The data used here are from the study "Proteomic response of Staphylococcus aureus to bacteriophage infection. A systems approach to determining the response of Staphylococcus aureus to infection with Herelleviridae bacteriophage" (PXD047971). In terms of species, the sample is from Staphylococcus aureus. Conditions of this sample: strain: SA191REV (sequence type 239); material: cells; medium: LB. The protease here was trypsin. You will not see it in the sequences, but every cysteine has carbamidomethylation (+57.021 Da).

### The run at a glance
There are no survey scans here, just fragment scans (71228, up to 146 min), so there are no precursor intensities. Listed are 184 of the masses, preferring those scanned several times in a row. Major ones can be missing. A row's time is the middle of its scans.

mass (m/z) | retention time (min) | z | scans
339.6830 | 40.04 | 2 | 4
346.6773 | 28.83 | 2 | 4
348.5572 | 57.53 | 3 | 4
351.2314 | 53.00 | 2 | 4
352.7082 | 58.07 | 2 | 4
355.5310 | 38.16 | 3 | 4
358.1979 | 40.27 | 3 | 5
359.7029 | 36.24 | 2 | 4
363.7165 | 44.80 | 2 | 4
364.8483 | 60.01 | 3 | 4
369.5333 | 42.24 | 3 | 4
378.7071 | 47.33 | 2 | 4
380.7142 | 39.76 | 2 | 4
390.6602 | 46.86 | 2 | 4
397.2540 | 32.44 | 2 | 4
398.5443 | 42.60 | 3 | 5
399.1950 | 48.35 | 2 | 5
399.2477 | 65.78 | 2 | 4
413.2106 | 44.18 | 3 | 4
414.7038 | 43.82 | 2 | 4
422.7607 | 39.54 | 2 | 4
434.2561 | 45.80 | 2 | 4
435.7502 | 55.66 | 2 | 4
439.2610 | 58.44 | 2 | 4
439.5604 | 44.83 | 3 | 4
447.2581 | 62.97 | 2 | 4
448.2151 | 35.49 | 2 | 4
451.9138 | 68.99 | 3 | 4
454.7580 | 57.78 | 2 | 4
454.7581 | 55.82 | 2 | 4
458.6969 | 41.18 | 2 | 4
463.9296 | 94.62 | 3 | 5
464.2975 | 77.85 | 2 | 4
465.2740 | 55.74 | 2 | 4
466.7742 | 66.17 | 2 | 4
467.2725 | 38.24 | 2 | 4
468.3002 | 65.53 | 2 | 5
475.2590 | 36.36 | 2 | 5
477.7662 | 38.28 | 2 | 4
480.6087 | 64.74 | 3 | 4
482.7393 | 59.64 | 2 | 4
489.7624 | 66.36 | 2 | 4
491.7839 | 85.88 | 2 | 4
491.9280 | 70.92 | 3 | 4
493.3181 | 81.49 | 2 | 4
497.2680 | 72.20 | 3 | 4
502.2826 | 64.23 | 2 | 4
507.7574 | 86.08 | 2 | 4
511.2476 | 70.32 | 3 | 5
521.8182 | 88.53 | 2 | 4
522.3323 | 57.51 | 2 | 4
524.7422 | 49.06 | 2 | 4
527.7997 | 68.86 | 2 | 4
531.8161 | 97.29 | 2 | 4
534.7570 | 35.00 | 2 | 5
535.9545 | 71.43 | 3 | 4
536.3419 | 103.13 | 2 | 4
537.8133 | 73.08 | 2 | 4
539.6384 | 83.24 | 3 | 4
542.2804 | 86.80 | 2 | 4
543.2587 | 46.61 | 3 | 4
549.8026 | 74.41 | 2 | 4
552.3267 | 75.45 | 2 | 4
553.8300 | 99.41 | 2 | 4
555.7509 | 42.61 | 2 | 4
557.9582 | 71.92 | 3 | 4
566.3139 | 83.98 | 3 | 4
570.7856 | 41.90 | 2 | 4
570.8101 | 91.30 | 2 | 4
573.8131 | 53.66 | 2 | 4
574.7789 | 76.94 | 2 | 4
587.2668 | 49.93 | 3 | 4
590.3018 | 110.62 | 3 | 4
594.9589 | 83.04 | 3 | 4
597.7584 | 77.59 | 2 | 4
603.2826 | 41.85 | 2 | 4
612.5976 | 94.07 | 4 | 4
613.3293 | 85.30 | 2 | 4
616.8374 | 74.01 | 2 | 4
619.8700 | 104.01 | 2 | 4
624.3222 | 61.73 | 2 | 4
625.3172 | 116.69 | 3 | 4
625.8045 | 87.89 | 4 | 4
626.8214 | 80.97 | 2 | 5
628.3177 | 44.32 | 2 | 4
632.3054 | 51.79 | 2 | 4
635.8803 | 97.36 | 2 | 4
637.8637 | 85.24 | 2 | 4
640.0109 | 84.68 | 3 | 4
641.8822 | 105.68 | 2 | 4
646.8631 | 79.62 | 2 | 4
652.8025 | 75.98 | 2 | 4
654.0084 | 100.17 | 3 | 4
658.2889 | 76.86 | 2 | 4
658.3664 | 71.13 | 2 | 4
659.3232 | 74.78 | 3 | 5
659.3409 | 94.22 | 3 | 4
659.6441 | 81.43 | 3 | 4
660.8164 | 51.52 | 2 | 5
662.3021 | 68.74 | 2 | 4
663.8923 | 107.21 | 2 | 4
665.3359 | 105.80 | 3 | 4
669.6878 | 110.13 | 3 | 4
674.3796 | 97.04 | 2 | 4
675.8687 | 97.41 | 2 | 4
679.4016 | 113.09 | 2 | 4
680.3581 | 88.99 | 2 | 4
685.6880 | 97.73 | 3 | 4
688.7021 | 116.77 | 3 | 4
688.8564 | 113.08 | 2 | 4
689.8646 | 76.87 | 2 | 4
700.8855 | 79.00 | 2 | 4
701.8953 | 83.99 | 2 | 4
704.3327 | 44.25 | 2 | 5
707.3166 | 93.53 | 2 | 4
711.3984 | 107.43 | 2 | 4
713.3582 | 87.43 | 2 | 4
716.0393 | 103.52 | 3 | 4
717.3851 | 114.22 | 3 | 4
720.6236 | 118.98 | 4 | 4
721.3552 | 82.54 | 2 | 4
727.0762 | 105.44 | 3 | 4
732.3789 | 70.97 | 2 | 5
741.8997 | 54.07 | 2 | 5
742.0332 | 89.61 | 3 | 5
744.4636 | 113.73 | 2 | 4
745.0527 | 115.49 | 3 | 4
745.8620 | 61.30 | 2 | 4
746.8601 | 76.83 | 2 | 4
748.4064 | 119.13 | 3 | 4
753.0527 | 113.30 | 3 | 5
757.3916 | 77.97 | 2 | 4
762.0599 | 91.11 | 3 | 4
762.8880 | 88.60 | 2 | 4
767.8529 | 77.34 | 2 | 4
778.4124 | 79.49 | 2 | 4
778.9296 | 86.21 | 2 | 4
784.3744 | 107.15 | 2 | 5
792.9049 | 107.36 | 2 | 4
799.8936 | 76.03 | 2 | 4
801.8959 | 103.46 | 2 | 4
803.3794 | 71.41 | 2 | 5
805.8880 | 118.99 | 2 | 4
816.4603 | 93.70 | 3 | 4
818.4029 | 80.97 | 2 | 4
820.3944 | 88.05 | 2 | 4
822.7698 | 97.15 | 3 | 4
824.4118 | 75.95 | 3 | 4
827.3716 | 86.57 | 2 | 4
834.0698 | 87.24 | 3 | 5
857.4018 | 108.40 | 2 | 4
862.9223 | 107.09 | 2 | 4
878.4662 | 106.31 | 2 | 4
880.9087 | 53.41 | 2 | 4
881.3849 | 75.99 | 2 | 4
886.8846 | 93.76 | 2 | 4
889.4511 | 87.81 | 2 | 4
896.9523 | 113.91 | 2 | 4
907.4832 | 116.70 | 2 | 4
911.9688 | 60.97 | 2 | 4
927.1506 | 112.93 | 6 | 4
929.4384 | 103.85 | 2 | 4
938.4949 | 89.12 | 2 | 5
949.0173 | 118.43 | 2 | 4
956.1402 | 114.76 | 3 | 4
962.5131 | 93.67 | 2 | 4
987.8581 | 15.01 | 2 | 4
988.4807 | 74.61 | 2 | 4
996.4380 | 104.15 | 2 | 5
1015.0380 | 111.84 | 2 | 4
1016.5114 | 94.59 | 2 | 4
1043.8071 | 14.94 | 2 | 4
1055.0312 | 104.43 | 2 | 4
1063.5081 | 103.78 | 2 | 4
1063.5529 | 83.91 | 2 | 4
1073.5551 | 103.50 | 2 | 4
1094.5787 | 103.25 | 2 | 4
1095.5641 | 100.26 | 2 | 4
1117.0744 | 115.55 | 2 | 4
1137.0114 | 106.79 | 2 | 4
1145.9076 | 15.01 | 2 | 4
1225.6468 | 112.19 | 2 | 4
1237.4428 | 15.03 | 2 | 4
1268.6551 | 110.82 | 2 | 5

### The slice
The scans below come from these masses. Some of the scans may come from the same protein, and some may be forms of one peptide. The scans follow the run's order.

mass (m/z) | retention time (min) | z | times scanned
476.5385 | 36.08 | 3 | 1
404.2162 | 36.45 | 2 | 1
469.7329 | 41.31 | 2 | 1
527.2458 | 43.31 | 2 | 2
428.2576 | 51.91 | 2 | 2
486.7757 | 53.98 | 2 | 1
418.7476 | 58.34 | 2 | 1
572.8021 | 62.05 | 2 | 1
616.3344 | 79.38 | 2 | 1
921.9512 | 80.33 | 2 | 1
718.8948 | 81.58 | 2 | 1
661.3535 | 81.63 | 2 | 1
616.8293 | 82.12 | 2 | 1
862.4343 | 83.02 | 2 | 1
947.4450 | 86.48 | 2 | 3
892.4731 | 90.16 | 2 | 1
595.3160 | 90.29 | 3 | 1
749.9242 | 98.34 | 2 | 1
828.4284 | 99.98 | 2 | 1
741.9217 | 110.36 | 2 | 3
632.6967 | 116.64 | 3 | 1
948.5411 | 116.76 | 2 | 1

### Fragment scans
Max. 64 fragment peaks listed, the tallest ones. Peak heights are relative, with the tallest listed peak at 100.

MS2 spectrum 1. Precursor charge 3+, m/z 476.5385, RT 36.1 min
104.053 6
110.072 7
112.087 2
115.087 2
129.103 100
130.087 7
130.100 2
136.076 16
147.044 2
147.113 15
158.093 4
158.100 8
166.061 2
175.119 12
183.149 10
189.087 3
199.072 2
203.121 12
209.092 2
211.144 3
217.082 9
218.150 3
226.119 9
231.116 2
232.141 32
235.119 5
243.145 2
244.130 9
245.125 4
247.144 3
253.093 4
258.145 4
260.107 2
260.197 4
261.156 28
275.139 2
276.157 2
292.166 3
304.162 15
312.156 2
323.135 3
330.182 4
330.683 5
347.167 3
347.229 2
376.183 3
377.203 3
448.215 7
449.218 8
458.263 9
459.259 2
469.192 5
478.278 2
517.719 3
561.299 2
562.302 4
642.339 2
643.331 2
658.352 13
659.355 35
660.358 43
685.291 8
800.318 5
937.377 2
Call: MVYPHDHEDER
Confidence in the match: very likely
Source protein: NAD(P)/FAD-dependent oxidoreductase (G0004_08445, A0A6B3IPP6)
Peak labels: {"136.076": "immonium Y", "304.162": "y2", "203.121": "a2", "175.119": "y1", "685.291": "y5", "110.072": "immonium H", "104.053": "immonium M", "469.192": "y7++", "800.318": "y6", "158.093": "y1-NH3", "517.719": "y8++", "231.116": "b2", "112.087": "immonium R-NH3", "937.377": "y7"}

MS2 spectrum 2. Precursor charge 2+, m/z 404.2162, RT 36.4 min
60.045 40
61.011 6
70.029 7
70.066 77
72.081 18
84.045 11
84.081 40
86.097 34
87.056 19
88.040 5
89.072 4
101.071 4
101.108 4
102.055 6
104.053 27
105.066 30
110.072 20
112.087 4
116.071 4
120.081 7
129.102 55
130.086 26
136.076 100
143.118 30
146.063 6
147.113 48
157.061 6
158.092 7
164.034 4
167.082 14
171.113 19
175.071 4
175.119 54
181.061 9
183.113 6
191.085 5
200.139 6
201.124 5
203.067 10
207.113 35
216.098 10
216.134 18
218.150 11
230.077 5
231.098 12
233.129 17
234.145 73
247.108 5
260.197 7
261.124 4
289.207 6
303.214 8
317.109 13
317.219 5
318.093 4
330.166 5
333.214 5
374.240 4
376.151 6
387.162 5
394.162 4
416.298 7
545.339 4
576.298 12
Call: no reliable match

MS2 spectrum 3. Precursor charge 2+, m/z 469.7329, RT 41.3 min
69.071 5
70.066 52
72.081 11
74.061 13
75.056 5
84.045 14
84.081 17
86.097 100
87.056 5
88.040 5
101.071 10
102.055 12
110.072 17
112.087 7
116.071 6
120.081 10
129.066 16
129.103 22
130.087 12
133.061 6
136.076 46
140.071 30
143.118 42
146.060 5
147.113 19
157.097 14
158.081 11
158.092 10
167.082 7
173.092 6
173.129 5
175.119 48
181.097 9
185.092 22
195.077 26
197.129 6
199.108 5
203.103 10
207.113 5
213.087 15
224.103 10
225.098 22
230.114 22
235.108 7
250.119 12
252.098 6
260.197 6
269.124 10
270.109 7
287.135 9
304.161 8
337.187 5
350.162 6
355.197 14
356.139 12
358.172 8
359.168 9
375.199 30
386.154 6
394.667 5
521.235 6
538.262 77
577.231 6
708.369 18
Call: ETGIYAER
Confidence in the match: near certain
Source protein: NAD(P)/FAD-dependent oxidoreductase (G0004_08445, A0A6B3IPP6)
Peak labels: {"86.097": "immonium L/I", "538.262": "y4", "175.119": "y1", "136.076": "immonium Y", "375.199": "y3", "708.369": "y6", "213.087": "b2-H2O", "84.045": "immonium E-H2O", "74.061": "immonium T", "102.055": "a1", "203.103": "a2", "158.092": "y1-NH3", "287.135": "y2-NH3", "358.172": "y3-NH3", "304.161": "y2", "235.108": "int. YA", "112.087": "immonium R-NH3", "270.109": "b3-H2O", "521.235": "y4-NH3", "207.113": "int. YA-CO"}

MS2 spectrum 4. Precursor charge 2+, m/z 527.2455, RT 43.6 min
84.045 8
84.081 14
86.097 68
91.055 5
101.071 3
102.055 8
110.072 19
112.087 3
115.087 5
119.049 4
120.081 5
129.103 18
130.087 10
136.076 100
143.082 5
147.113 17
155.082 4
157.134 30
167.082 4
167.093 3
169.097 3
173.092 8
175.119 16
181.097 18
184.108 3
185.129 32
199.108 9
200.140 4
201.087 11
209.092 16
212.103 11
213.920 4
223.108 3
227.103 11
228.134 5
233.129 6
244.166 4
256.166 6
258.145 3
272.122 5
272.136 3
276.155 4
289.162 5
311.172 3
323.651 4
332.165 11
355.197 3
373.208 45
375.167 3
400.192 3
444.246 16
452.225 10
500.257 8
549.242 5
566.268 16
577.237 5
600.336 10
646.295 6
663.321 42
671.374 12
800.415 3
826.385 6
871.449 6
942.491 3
Call: EPYPNYNR via the M+1 peak
Confidence in the match: near certain
Source protein: NAD(P)/FAD-dependent oxidoreductase (G0004_08445, A0A6B3IPP6)
Peak labels: {"136.076": "immonium Y", "663.321": "y5", "566.268": "y4", "175.119": "y1", "209.092": "b2-H2O", "332.165": "y5++", "227.103": "b2", "452.225": "y3", "199.108": "a2", "102.055": "a1", "84.045": "immonium E-H2O", "646.295": "y5-NH3", "826.385": "y6", "549.242": "y4-NH3", "289.162": "y2", "323.651": "y5-NH3++", "375.167": "int. YPN", "272.136": "y2-NH3", "112.087": "immonium R-NH3"}

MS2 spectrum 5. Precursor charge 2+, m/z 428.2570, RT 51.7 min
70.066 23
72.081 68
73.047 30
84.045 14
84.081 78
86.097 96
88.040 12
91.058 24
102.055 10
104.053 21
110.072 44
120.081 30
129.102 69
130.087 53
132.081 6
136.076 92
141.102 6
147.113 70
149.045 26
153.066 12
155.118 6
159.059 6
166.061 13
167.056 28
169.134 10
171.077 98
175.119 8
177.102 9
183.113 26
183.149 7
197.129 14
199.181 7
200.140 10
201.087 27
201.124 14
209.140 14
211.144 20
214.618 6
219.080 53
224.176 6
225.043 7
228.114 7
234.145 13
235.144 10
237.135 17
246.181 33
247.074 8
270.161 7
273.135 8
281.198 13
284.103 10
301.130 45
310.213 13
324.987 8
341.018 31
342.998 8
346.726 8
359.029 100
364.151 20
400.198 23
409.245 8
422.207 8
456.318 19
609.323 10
Call: YHVPLVK
Confidence in the match: near certain
Source protein: NAD(P)/FAD-dependent oxidoreductase (G0004_08445, A0A6B3IPP6)
Peak labels: {"86.097": "immonium L/I", "136.076": "immonium Y", "84.081": "immonium K-NH3", "147.113": "y1", "129.102": "y1-H2O", "72.081": "immonium V", "130.087": "y1-NH3", "301.130": "b2", "110.072": "immonium H", "246.181": "y2", "70.066": "immonium P", "400.198": "b3", "456.318": "y4", "310.213": "int. VPL", "273.135": "a2", "346.726": "y6++"}

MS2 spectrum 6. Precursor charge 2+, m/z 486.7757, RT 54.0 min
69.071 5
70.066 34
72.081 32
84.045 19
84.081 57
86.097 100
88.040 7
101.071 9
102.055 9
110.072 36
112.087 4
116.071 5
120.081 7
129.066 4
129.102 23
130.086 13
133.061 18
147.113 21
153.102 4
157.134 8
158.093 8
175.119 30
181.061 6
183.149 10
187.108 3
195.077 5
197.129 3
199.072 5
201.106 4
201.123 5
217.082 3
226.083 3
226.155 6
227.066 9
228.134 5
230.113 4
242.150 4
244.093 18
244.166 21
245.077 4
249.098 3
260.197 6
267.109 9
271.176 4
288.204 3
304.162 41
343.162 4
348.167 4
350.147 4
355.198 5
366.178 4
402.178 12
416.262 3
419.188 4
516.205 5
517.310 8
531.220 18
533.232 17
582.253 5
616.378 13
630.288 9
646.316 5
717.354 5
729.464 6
Call: DQIVTQIR
Confidence in the match: near certain
Source protein: NAD(P)/FAD-dependent oxidoreductase (G0004_08445, A0A6B3IPP6)
Peak labels: {"86.097": "immonium L/I", "72.081": "immonium V", "175.119": "y1", "84.045": "immonium Q-NH3", "244.093": "b2", "616.378": "y5", "227.066": "b2-NH3", "101.071": "immonium Q", "517.310": "y4", "158.093": "y1-NH3", "88.040": "a1", "729.464": "y6", "271.176": "y2-NH3", "112.087": "immonium R-NH3", "416.262": "y3", "226.083": "b2-H2O", "288.204": "y2"}
Probable co-eluting peptide: TYHEVIAINDER (3+, m/z 487.24): y2 304.162, b3 402.178, y3 419.188, b4 531.220, y4 533.232, b5 630.288, y5 646.316, y6 717.354

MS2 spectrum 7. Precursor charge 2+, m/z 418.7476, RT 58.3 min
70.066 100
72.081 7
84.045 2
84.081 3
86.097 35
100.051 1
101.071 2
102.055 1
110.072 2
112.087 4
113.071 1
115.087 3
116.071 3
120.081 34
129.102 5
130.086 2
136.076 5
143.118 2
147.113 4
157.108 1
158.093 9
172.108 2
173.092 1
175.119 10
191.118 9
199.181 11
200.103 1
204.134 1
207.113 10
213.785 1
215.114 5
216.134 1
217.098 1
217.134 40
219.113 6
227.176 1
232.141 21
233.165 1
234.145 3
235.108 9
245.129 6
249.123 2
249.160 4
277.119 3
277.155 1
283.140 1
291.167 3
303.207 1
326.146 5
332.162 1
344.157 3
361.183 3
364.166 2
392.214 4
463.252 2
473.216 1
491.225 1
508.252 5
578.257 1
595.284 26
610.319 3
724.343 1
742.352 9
Call: LIFATGSK
Confidence in the match: near certain
Source protein: NAD(P)/FAD-dependent oxidoreductase (G0004_08445, A0A6B3IPP6)
Peak labels: {"86.097": "immonium L/I", "120.081": "immonium F", "199.181": "a2", "129.102": "y1-H2O", "147.113": "y1", "392.214": "y4", "291.167": "y3", "84.081": "immonium K-NH3", "234.145": "y2", "610.319": "y6", "463.252": "y5", "130.086": "y1-NH3", "227.176": "b2", "216.134": "y2-H2O"}

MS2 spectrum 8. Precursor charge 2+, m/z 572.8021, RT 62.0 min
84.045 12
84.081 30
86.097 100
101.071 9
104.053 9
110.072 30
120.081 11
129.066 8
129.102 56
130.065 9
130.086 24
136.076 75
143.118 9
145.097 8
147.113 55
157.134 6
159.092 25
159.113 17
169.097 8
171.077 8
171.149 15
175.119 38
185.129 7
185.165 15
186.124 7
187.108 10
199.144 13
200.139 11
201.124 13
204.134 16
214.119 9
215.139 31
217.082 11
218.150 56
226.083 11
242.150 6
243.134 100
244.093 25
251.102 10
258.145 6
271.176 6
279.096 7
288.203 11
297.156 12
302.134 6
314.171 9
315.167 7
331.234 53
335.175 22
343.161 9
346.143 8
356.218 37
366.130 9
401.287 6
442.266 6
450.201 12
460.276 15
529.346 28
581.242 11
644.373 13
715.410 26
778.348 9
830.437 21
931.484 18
Call: GGVTDADQLIR
Confidence in the match: near certain
Source protein: NAD(P)/FAD-dependent oxidoreductase (G0004_08445, A0A6B3IPP6)
Peak labels: {"86.097": "immonium L/I", "175.119": "y1", "529.346": "y4", "715.410": "y6", "830.437": "y7", "931.484": "y8", "644.373": "y5", "297.156": "b4-H2O", "84.045": "immonium Q-NH3", "288.203": "y2", "101.071": "immonium Q", "214.119": "b3", "315.167": "b4", "186.124": "a3", "258.145": "int. GVT", "401.287": "y3", "271.176": "y2-NH3"}

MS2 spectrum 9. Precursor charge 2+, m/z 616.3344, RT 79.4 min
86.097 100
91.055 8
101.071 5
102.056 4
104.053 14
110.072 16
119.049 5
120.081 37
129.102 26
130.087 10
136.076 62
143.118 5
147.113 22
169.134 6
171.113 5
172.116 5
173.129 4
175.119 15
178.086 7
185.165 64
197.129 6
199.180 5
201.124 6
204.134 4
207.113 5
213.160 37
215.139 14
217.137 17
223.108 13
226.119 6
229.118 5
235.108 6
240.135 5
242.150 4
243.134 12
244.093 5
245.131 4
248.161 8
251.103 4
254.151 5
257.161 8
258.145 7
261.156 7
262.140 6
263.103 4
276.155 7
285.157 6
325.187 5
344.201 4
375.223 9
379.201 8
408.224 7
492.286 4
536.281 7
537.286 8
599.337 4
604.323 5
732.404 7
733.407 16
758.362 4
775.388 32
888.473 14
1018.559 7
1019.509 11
Call: LVMIGNGMAGIR
Confidence in the match: very likely
Source protein: NAD(P)/FAD-dependent oxidoreductase (G0004_08445, A0A6B3IPP6)
Peak labels: {"86.097": "immonium L/I", "185.165": "a2", "213.160": "b2", "775.388": "y8", "175.119": "y1", "888.473": "y9", "104.053": "immonium M", "1019.509": "y10", "285.157": "int. IGN", "604.323": "y6", "758.362": "y8-NH3", "344.201": "b3", "242.150": "int. AGI"}
Probable co-eluting peptide: VIGGGLPVGAFGGK (2+, m/z 614.86): y1 147.113, y2 204.134, y3 261.156, y4 408.224, y6 536.281, y8 732.404

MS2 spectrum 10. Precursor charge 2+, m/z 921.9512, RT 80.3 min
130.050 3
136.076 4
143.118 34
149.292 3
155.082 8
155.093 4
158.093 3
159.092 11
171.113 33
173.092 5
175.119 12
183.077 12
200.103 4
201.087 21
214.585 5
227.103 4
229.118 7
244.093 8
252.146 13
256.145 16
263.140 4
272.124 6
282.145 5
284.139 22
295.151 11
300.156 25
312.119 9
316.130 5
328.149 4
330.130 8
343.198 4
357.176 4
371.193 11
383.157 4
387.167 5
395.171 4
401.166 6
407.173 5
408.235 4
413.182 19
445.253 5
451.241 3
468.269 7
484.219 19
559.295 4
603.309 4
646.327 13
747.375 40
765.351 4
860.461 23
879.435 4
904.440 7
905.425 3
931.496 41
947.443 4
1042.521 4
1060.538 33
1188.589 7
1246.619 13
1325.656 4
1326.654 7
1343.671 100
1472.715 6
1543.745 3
Call: AVEAEPWEAITSNAQAR
Confidence in the match: near certain
Source protein: NAD(P)/FAD-dependent oxidoreductase (G0004_08445, A0A6B3IPP6)
Peak labels: {"1343.671": "y12", "931.496": "y9", "747.375": "y7", "143.118": "a2", "1060.538": "y10", "171.113": "b2", "300.156": "b3", "860.461": "y8", "284.139": "int. PW", "201.087": "int. EA", "484.219": "int. AEPW", "413.182": "int. EPW", "256.145": "int. PW-CO", "646.327": "y6", "1246.619": "y11", "183.077": "int. EA-H2O", "175.119": "y1", "159.092": "immonium W", "371.193": "b4", "312.119": "int. EAE-H2O", "330.130": "int. EAE", "1326.654": "y12-NH3", "229.118": "int. VE", "1472.715": "y13", "387.167": "int. WEA", "173.092": "int. EA-CO", "282.145": "b3-H2O", "445.253": "y4", "316.130": "int. WE", "559.295": "y5", "1042.521": "y10-H2O", "343.198": "a4", "227.103": "int. EP", "395.171": "int. EPW-H2O", "200.103": "int. AQ", "765.351": "b7-H2O", "1325.656": "y12-H2O", "1543.745": "y14", "158.093": "y1-NH3"}

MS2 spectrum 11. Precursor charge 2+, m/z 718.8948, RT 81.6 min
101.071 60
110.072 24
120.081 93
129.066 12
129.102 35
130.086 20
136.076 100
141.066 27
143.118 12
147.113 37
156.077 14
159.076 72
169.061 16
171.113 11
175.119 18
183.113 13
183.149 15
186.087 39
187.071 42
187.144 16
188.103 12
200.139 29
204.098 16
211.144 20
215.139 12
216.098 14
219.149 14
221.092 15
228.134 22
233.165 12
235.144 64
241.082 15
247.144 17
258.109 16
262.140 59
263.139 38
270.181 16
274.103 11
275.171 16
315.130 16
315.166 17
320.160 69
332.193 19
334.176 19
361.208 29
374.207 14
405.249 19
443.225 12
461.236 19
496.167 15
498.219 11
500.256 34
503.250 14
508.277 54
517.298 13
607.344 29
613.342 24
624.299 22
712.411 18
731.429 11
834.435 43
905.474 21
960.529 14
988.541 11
Call: VYGLVAPLYEQGK
Confidence in the match: near certain
Source protein: NAD(P)/FAD-dependent oxidoreductase (G0004_08445, A0A6B3IPP6)
Peak labels: {"136.076": "immonium Y", "320.160": "b3", "235.144": "a2", "101.071": "immonium Q", "834.435": "y7", "263.139": "b2", "147.113": "y1", "129.102": "y1-H2O", "624.299": "y5", "905.474": "y8", "130.086": "y1-NH3", "332.193": "y3", "461.236": "y4", "334.176": "int. YGL", "315.166": "y3-NH3", "270.181": "int. GLV", "315.130": "int. EQG", "374.207": "int. PLY", "503.250": "int. PLYE", "443.225": "y4-H2O"}

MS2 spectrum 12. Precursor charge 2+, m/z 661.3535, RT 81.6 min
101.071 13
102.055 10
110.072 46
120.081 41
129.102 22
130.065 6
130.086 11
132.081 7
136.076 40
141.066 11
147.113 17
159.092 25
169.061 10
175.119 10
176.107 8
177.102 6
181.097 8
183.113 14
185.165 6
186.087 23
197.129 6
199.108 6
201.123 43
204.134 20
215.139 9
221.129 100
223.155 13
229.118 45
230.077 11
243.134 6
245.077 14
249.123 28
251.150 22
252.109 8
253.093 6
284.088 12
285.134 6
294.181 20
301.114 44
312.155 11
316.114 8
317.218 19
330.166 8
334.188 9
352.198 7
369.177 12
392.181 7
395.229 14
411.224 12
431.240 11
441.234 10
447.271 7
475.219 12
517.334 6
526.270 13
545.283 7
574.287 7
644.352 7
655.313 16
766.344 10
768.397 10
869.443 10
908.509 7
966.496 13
Call: ANDLYDITVIGK
Confidence in the match: near certain
Source protein: NAD(P)/FAD-dependent oxidoreductase (G0004_08445, A0A6B3IPP6)
Peak labels: {"301.114": "b3", "136.076": "immonium Y", "186.087": "b2", "129.102": "y1-H2O", "204.134": "y2", "317.218": "y3", "147.113": "y1", "284.088": "b3-NH3", "130.086": "y1-NH3", "312.155": "int. DIT-H2O", "169.061": "b2-NH3", "330.166": "int. DIT", "392.181": "int. DLY", "908.509": "y8", "517.334": "y5"}
Probable co-eluting peptide: IDEPTLEMTFK (2+, m/z 662.33): b2 229.118, y2 294.181, y3 395.229, y4 526.270, y5 655.313, y6 768.397, y7 869.443, y8 966.496

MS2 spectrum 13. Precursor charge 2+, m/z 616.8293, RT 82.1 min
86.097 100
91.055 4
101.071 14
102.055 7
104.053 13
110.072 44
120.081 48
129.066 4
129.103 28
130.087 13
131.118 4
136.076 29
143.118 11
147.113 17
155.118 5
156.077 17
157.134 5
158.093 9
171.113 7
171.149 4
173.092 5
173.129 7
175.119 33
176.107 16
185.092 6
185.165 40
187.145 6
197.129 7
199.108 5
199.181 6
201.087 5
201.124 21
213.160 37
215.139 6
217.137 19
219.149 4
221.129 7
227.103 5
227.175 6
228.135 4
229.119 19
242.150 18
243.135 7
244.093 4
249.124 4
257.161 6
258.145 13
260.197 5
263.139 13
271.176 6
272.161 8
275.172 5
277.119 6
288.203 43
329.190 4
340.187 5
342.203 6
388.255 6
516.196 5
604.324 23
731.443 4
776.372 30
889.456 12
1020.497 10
Relative to scan 9, the neutral mass is about 0.99 Da heavier. The peaks in common include scan 9's b2, y1 and y6. Shifted by that mass: that scan's y8 to 776.372, y9 to 889.456, y10 to 1020.497.
Call: LVMIGN[+0.9840]GMAGIR
Confidence in the match: near certain
Source protein: NAD(P)/FAD-dependent oxidoreductase (G0004_08445, A0A6B3IPP6)
Peak labels: {"86.097": "immonium L/I", "288.203": "y2", "185.165": "a2", "213.160": "b2", "175.119": "y1", "776.372": "y8", "604.324": "y6", "242.150": "int. AGI", "101.071": "int. AG-CO", "104.053": "immonium M", "889.456": "y9", "143.118": "int. IG-CO", "1020.497": "y10", "158.093": "y1-NH3", "171.113": "int. IG", "271.176": "y2-NH3", "129.066": "int. AG"}

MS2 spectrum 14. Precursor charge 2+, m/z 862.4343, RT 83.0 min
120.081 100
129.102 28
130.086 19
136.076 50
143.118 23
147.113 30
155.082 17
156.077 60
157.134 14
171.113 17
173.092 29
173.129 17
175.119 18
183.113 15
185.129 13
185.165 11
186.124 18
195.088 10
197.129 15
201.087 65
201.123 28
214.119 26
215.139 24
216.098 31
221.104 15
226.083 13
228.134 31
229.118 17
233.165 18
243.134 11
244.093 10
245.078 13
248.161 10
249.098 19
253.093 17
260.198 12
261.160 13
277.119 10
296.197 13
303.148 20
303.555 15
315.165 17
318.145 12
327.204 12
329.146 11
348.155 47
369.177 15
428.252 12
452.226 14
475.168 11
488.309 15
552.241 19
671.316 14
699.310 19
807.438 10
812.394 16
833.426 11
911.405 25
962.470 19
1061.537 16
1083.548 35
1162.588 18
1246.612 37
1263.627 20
Call: AEFLTTVETEDEVIK
Confidence in the match: near certain
Source protein: NAD(P)/FAD-dependent oxidoreductase (G0004_08445, A0A6B3IPP6)
Peak labels: {"120.081": "immonium F", "201.087": "b2", "348.155": "b3", "1246.612": "y11-NH3", "147.113": "y1", "173.092": "a2", "129.102": "y1-H2O", "1263.627": "y11", "130.086": "y1-NH3", "962.470": "y8", "1162.588": "y10", "1061.537": "y9", "488.309": "y4", "260.198": "y2", "475.168": "int. ETED", "833.426": "y7"}

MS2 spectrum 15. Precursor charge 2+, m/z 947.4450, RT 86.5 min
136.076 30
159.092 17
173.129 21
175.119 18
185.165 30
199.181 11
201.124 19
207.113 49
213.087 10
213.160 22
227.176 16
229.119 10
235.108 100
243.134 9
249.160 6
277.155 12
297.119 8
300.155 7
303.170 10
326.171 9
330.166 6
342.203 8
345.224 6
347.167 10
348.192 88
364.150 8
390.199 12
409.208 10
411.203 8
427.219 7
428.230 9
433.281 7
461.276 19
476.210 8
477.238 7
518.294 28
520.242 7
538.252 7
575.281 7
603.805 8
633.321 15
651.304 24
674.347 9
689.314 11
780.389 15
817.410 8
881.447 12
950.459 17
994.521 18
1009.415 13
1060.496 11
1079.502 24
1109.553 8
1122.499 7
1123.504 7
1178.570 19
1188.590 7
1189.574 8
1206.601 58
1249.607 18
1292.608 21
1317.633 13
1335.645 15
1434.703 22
Call: no reliable match
A peptide near this m/z would explain some peaks: AYLLVEPDLTFDKNEK (2+, m/z 948.00): b2 235.108, b3 348.192, y3 390.199, b4 461.276, y4 518.294, y5 633.321, y6 780.389, y8 994.521, y9 1109.553, y10 1206.601, y11 1335.645, y12 1434.703

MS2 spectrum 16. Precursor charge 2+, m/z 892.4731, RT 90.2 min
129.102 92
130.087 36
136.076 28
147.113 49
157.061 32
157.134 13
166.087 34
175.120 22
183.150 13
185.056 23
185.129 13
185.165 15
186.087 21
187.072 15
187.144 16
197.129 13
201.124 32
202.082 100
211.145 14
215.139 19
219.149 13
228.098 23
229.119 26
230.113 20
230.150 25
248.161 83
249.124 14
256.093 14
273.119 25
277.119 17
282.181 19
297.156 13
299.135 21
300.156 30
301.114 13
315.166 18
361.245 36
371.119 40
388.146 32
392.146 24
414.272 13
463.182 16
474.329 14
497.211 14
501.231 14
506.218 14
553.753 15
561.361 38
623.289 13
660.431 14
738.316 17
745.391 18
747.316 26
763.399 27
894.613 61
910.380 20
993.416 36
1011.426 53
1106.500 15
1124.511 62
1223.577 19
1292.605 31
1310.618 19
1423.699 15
Call: KGESTEDYTLVSLLTK
Confidence in the match: near certain
Source protein: NAD(P)/FAD-dependent oxidoreductase (G0004_08445, A0A6B3IPP6)
Peak labels: {"129.102": "y1-H2O", "248.161": "y2", "1124.511": "b10", "1011.426": "b9", "147.113": "y1", "561.361": "y5", "361.245": "y3", "130.087": "y1-NH3", "993.416": "b9-H2O", "201.124": "int. SL", "1292.605": "b12-H2O", "136.076": "immonium Y", "747.316": "b7", "230.150": "y2-H2O", "910.380": "b8", "1310.618": "b12", "1223.577": "b11", "215.139": "int. TL", "315.166": "b3", "187.144": "int. TL-CO", "1423.699": "b13", "553.753": "b10-H2O++", "1106.500": "b10-H2O", "187.072": "int. GE", "497.211": "b9-H2O++", "474.329": "y4", "506.218": "b9++", "660.431": "y6", "297.156": "b3-H2O", "197.129": "int. TL-H2O"}

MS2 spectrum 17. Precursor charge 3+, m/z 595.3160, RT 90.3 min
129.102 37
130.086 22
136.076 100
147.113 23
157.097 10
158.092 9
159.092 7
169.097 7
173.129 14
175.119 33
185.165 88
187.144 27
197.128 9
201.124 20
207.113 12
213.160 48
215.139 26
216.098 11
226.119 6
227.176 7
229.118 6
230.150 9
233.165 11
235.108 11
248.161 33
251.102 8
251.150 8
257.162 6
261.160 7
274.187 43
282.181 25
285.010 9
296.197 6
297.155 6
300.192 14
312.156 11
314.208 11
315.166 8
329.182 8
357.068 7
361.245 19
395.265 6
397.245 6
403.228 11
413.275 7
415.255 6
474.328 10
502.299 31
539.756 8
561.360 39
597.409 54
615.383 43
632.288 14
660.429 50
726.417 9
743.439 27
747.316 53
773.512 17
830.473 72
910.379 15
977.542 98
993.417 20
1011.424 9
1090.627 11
Same neutral mass as scan 16, in a different charge state and at about the same time. Recurring here: that scan's b8, b9, y1, y2, y3, y4, y5 and y6.
Call: KGESTEDYTLVSLLTK
Confidence in the match: near certain
Source protein: NAD(P)/FAD-dependent oxidoreductase (G0004_08445, A0A6B3IPP6)
Peak labels: {"136.076": "immonium Y", "747.316": "b7", "660.429": "y6", "561.360": "y5", "129.102": "y1-H2O", "248.161": "y2", "282.181": "int. LVS-H2O", "147.113": "y1", "130.086": "y1-NH3", "993.417": "b9-H2O", "361.245": "y3", "773.512": "y7", "910.379": "b8", "300.192": "int. LVS", "632.288": "b6", "314.208": "int. TLV", "474.328": "y4", "230.150": "y2-H2O", "1011.424": "b9", "315.166": "b3", "169.097": "b2-NH3", "413.275": "int. LVSL", "415.255": "int. SLLT", "297.155": "b3-H2O", "296.197": "int. TLV-H2O"}
Probable co-eluting peptide: VLFSQLVEVR (2+, m/z 595.35): y1 175.119, b2 213.160, y2 274.187, y3 403.228, y4 502.299, y5 615.383, y6 743.439, y7 830.473, y8 977.542, y9 1090.627

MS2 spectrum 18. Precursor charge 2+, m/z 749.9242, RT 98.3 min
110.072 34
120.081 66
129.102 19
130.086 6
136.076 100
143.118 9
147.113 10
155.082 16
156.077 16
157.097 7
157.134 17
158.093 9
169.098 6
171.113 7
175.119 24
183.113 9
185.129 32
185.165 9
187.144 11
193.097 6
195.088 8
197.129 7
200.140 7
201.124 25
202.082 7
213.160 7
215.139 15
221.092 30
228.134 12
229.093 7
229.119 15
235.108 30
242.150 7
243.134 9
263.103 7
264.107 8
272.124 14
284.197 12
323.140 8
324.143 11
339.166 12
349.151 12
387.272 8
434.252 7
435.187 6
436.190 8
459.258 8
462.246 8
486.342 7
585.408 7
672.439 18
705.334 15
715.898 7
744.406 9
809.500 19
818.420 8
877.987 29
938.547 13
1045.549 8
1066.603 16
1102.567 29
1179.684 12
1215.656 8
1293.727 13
Call: AIVIGGGLLGLECAR
Confidence in the match: near certain
Source protein: NAD(P)/FAD-dependent oxidoreductase (G0004_08445, A0A6B3IPP6)
Peak labels: {"185.129": "b2", "1102.567": "y11", "175.119": "y1", "157.134": "a2", "705.334": "y6", "284.197": "b3", "158.093": "y1-NH3", "818.420": "y7", "1045.549": "y10", "1215.656": "y12"}
Probable co-eluting peptide: LSNNIEINAYIPGIGHNLQEHSVVLVR (4+, m/z 750.66): b2 201.124, y3 387.272, y4 486.342, y5 585.408, y6 672.439, y7 809.500, y8 938.547, y9 1066.603, y10 1179.684, y11 1293.727

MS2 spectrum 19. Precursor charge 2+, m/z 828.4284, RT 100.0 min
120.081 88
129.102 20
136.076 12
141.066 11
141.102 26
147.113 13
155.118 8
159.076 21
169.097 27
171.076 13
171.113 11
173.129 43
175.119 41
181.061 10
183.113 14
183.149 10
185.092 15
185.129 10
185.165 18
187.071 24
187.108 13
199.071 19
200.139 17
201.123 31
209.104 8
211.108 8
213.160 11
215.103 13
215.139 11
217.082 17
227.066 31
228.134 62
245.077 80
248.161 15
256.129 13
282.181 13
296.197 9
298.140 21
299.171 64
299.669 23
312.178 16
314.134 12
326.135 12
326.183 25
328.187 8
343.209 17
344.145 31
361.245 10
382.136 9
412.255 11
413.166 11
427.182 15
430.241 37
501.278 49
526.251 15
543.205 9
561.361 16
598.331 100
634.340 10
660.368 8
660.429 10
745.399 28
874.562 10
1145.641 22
Compared with scan 17, the neutral mass is about 128.08 Da lighter. The peaks in common include scan 17's y1, y2, y3, y5 and y6.
Call: GESTEDYTLVSLLTK
Confidence in the match: likely
Source protein: NAD(P)/FAD-dependent oxidoreductase (G0004_08445, A0A6B3IPP6), if the peptide is right
Peak labels: {"187.071": "b2", "159.076": "a2", "129.102": "y1-H2O", "561.361": "y5", "248.161": "y2", "147.113": "y1", "136.076": "immonium Y", "660.429": "y6", "361.245": "y3", "874.562": "y8"}

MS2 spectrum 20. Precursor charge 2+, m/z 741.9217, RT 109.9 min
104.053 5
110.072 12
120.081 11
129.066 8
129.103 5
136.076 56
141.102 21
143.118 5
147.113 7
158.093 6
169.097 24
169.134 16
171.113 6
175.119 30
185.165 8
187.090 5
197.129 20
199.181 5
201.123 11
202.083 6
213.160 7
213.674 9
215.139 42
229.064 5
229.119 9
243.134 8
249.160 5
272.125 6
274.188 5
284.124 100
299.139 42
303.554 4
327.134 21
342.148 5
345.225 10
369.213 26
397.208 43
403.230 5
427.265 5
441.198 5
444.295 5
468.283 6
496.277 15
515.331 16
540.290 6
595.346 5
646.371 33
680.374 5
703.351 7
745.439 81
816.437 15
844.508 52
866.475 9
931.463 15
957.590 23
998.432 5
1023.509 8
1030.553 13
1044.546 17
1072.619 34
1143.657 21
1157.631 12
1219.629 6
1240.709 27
Call: EIPADLVVMAVGIR
Confidence in the match: near certain
Source protein: NAD(P)/FAD-dependent oxidoreductase (G0004_08445, A0A6B3IPP6)
Peak labels: {"284.124": "int. PAD", "745.439": "y7", "844.508": "y8", "397.208": "int. IPAD", "215.139": "a2", "1072.619": "y10", "646.371": "y6", "175.119": "y1", "1240.709": "y12", "957.590": "y9", "1143.657": "y11", "515.331": "y5", "496.277": "int. PADLV", "345.225": "y3", "243.134": "b2", "158.093": "y1-NH3", "104.053": "immonium M", "427.265": "y4-NH3", "444.295": "y4", "595.346": "int. PADLVV"}

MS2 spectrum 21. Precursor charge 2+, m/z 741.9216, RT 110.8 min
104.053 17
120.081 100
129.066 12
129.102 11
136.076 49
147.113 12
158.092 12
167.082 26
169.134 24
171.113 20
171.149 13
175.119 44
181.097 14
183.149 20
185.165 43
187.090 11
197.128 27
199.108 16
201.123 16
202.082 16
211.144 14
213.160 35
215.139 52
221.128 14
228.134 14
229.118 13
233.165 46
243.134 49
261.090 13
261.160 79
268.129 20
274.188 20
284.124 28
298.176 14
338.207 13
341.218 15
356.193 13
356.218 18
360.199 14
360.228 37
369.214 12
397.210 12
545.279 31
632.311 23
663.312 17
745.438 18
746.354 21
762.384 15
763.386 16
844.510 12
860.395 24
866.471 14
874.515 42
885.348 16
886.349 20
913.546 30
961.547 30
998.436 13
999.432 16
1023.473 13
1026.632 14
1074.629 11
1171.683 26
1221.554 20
Call: EIPADLVVMAVGIR
Confidence in the match: toss-up
Source protein: NAD(P)/FAD-dependent oxidoreductase (G0004_08445, A0A6B3IPP6), if the peptide is right
Peak labels: {"215.139": "a2", "243.134": "b2", "175.119": "y1", "745.438": "y7", "104.053": "immonium M", "158.092": "y1-NH3", "844.510": "y8"}

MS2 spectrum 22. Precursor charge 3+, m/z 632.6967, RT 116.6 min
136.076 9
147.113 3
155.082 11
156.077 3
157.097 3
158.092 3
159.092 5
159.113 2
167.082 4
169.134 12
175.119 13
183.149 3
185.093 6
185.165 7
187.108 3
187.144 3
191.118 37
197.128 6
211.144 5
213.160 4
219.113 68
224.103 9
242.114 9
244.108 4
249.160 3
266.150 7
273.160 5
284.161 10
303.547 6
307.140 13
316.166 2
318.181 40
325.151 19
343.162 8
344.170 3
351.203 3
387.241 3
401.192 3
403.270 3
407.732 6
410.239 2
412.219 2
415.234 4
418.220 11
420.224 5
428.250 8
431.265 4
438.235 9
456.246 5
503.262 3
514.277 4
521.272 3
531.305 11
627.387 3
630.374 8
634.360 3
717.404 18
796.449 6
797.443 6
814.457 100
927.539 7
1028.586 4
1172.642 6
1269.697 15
Call: AFVIPVPGSTLPSVIGWR
Confidence in the match: near certain
Source protein: NAD(P)/FAD-dependent oxidoreductase (G0004_08445, A0A6B3IPP6)
Peak labels: {"814.457": "y7", "219.113": "b2", "318.181": "b3", "191.118": "a2", "717.404": "y6", "1269.697": "y12", "175.119": "y1", "169.134": "int. PV-CO", "531.305": "y4", "418.220": "y3", "155.082": "int. PG", "284.161": "int. PSV", "438.235": "int. PVPGS", "224.103": "int. PGS-H2O", "242.114": "int. PGS", "343.162": "int. PGST", "630.374": "y5", "185.165": "int. VI-CO", "927.539": "y8", "266.150": "int. PSV-H2O", "1172.642": "y11", "185.093": "int. PS", "407.732": "y7++", "197.128": "int. PV", "796.449": "y7-H2O", "159.092": "immonium W", "456.246": "int. PGSTL", "211.144": "int. IP", "167.082": "int. PS-H2O", "244.108": "int. GW", "1028.586": "y9", "431.265": "b4", "213.160": "int. VI", "514.277": "y4-NH3", "157.097": "int. PS-CO", "187.108": "int. SV", "158.092": "y1-NH3", "351.203": "int. PVPG", "403.270": "a4", "401.192": "y3-NH3", "627.387": "b6", "344.170": "y2-NH3", "183.149": "int. IP-CO", "159.113": "int. SV-CO"}

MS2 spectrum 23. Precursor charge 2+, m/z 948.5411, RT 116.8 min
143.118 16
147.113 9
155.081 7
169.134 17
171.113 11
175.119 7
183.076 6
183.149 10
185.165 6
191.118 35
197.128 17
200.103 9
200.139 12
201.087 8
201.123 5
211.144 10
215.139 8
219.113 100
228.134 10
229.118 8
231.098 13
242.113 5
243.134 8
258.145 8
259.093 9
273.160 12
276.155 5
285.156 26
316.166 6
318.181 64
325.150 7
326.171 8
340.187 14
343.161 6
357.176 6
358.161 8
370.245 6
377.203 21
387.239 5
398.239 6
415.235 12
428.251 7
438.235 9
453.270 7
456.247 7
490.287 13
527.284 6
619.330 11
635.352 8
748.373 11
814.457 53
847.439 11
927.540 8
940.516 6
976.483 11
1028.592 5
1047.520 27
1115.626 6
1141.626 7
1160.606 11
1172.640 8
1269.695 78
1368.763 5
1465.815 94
Same neutral mass as scan 22, at another charge and at about the same time. Recurring here: scan 22's b2, b3, y1, y7, y8, y9, y11 and y12.
Call: AFVIPVPGSTLPSVIGWR
Confidence in the match: near certain
Source protein: NAD(P)/FAD-dependent oxidoreductase (G0004_08445, A0A6B3IPP6)
Peak labels: {"219.113": "b2", "1465.815": "y14", "1269.695": "y12", "318.181": "b3", "814.457": "y7", "191.118": "a2", "197.128": "int. PV", "169.134": "int. PV-CO", "211.144": "int. IP", "183.149": "int. IP-CO", "438.235": "int. PVPGS", "927.540": "y8", "215.139": "int. TL", "635.352": "y12++", "1172.640": "y11", "175.119": "y1", "456.247": "int. PGSTL", "155.081": "int. PG", "343.161": "int. PGST", "1115.626": "y10", "1368.763": "y13", "1028.592": "y9", "242.113": "int. PGS"}
Probable co-eluting peptide: GLNIEFKPLELTEAQLAEVEELTEK (3+, m/z 948.51): y1 147.113, b2 171.113, y2 276.155, b3 285.156, y3 377.203, b4 398.239, y4 490.287, b5 527.284, y5 619.330, y6 748.373, y7 847.439, y8 976.483, y9 1047.520, b10 1141.626, y10 1160.606

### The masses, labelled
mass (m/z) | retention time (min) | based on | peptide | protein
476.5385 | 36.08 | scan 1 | MVYPHDHEDER | NAD(P)/FAD-dependent oxidoreductase (A0A6B3IPP6)
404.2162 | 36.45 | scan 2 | no label | -
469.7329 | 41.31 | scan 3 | ETGIYAER | NAD(P)/FAD-dependent oxidoreductase (A0A6B3IPP6)
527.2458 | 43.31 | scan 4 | EPYPNYNR via the M+1 peak | NAD(P)/FAD-dependent oxidoreductase (A0A6B3IPP6)
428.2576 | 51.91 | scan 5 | YHVPLVK | NAD(P)/FAD-dependent oxidoreductase (A0A6B3IPP6)
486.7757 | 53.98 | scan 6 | DQIVTQIR | NAD(P)/FAD-dependent oxidoreductase (A0A6B3IPP6)
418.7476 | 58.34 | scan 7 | LIFATGSK | NAD(P)/FAD-dependent oxidoreductase (A0A6B3IPP6)
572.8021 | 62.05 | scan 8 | GGVTDADQLIR | NAD(P)/FAD-dependent oxidoreductase (A0A6B3IPP6)
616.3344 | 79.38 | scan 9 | LVMIGNGMAGIR | NAD(P)/FAD-dependent oxidoreductase (A0A6B3IPP6)
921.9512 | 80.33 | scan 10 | AVEAEPWEAITSNAQAR | NAD(P)/FAD-dependent oxidoreductase (A0A6B3IPP6)
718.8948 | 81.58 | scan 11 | VYGLVAPLYEQGK | NAD(P)/FAD-dependent oxidoreductase (A0A6B3IPP6)
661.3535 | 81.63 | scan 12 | ANDLYDITVIGK | NAD(P)/FAD-dependent oxidoreductase (A0A6B3IPP6)
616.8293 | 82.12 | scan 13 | LVMIGN[+0.9840]GMAGIR | NAD(P)/FAD-dependent oxidoreductase (A0A6B3IPP6)
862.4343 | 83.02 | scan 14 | AEFLTTVETEDEVIK | NAD(P)/FAD-dependent oxidoreductase (A0A6B3IPP6)
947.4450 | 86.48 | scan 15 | no label | -
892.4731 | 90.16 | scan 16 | KGESTEDYTLVSLLTK | NAD(P)/FAD-dependent oxidoreductase (A0A6B3IPP6)
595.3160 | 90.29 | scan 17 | KGESTEDYTLVSLLTK | NAD(P)/FAD-dependent oxidoreductase (A0A6B3IPP6)
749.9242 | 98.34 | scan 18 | AIVIGGGLLGLECAR | NAD(P)/FAD-dependent oxidoreductase (A0A6B3IPP6)
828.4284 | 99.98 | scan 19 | GESTEDYTLVSLLTK (uncertain) | NAD(P)/FAD-dependent oxidoreductase (A0A6B3IPP6), if the peptide is right
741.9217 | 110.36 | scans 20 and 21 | EIPADLVVMAVGIR | NAD(P)/FAD-dependent oxidoreductase (A0A6B3IPP6)
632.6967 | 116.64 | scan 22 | AFVIPVPGSTLPSVIGWR | NAD(P)/FAD-dependent oxidoreductase (A0A6B3IPP6)
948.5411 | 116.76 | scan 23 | AFVIPVPGSTLPSVIGWR | NAD(P)/FAD-dependent oxidoreductase (A0A6B3IPP6)

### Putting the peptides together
- Scans 1, 3, 4, 5, 6, 7, 8, 9, 10, 11, 12, 13, 14, 16, 17, 18, 20, 22 and 23: 16 peptides of NAD(P)/FAD-dependent oxidoreductase (G0004_08445, A0A6B3IPP6). These scans cover residues 6-17, 26-45, 105-130, 148-162, 229-242, 285-297, 383-398, 488-495, 530-540, 567-577, 585-591, 709-723, 734-741 and 777-793 of its 801 residues. Scans 19 and 21 may belong here too.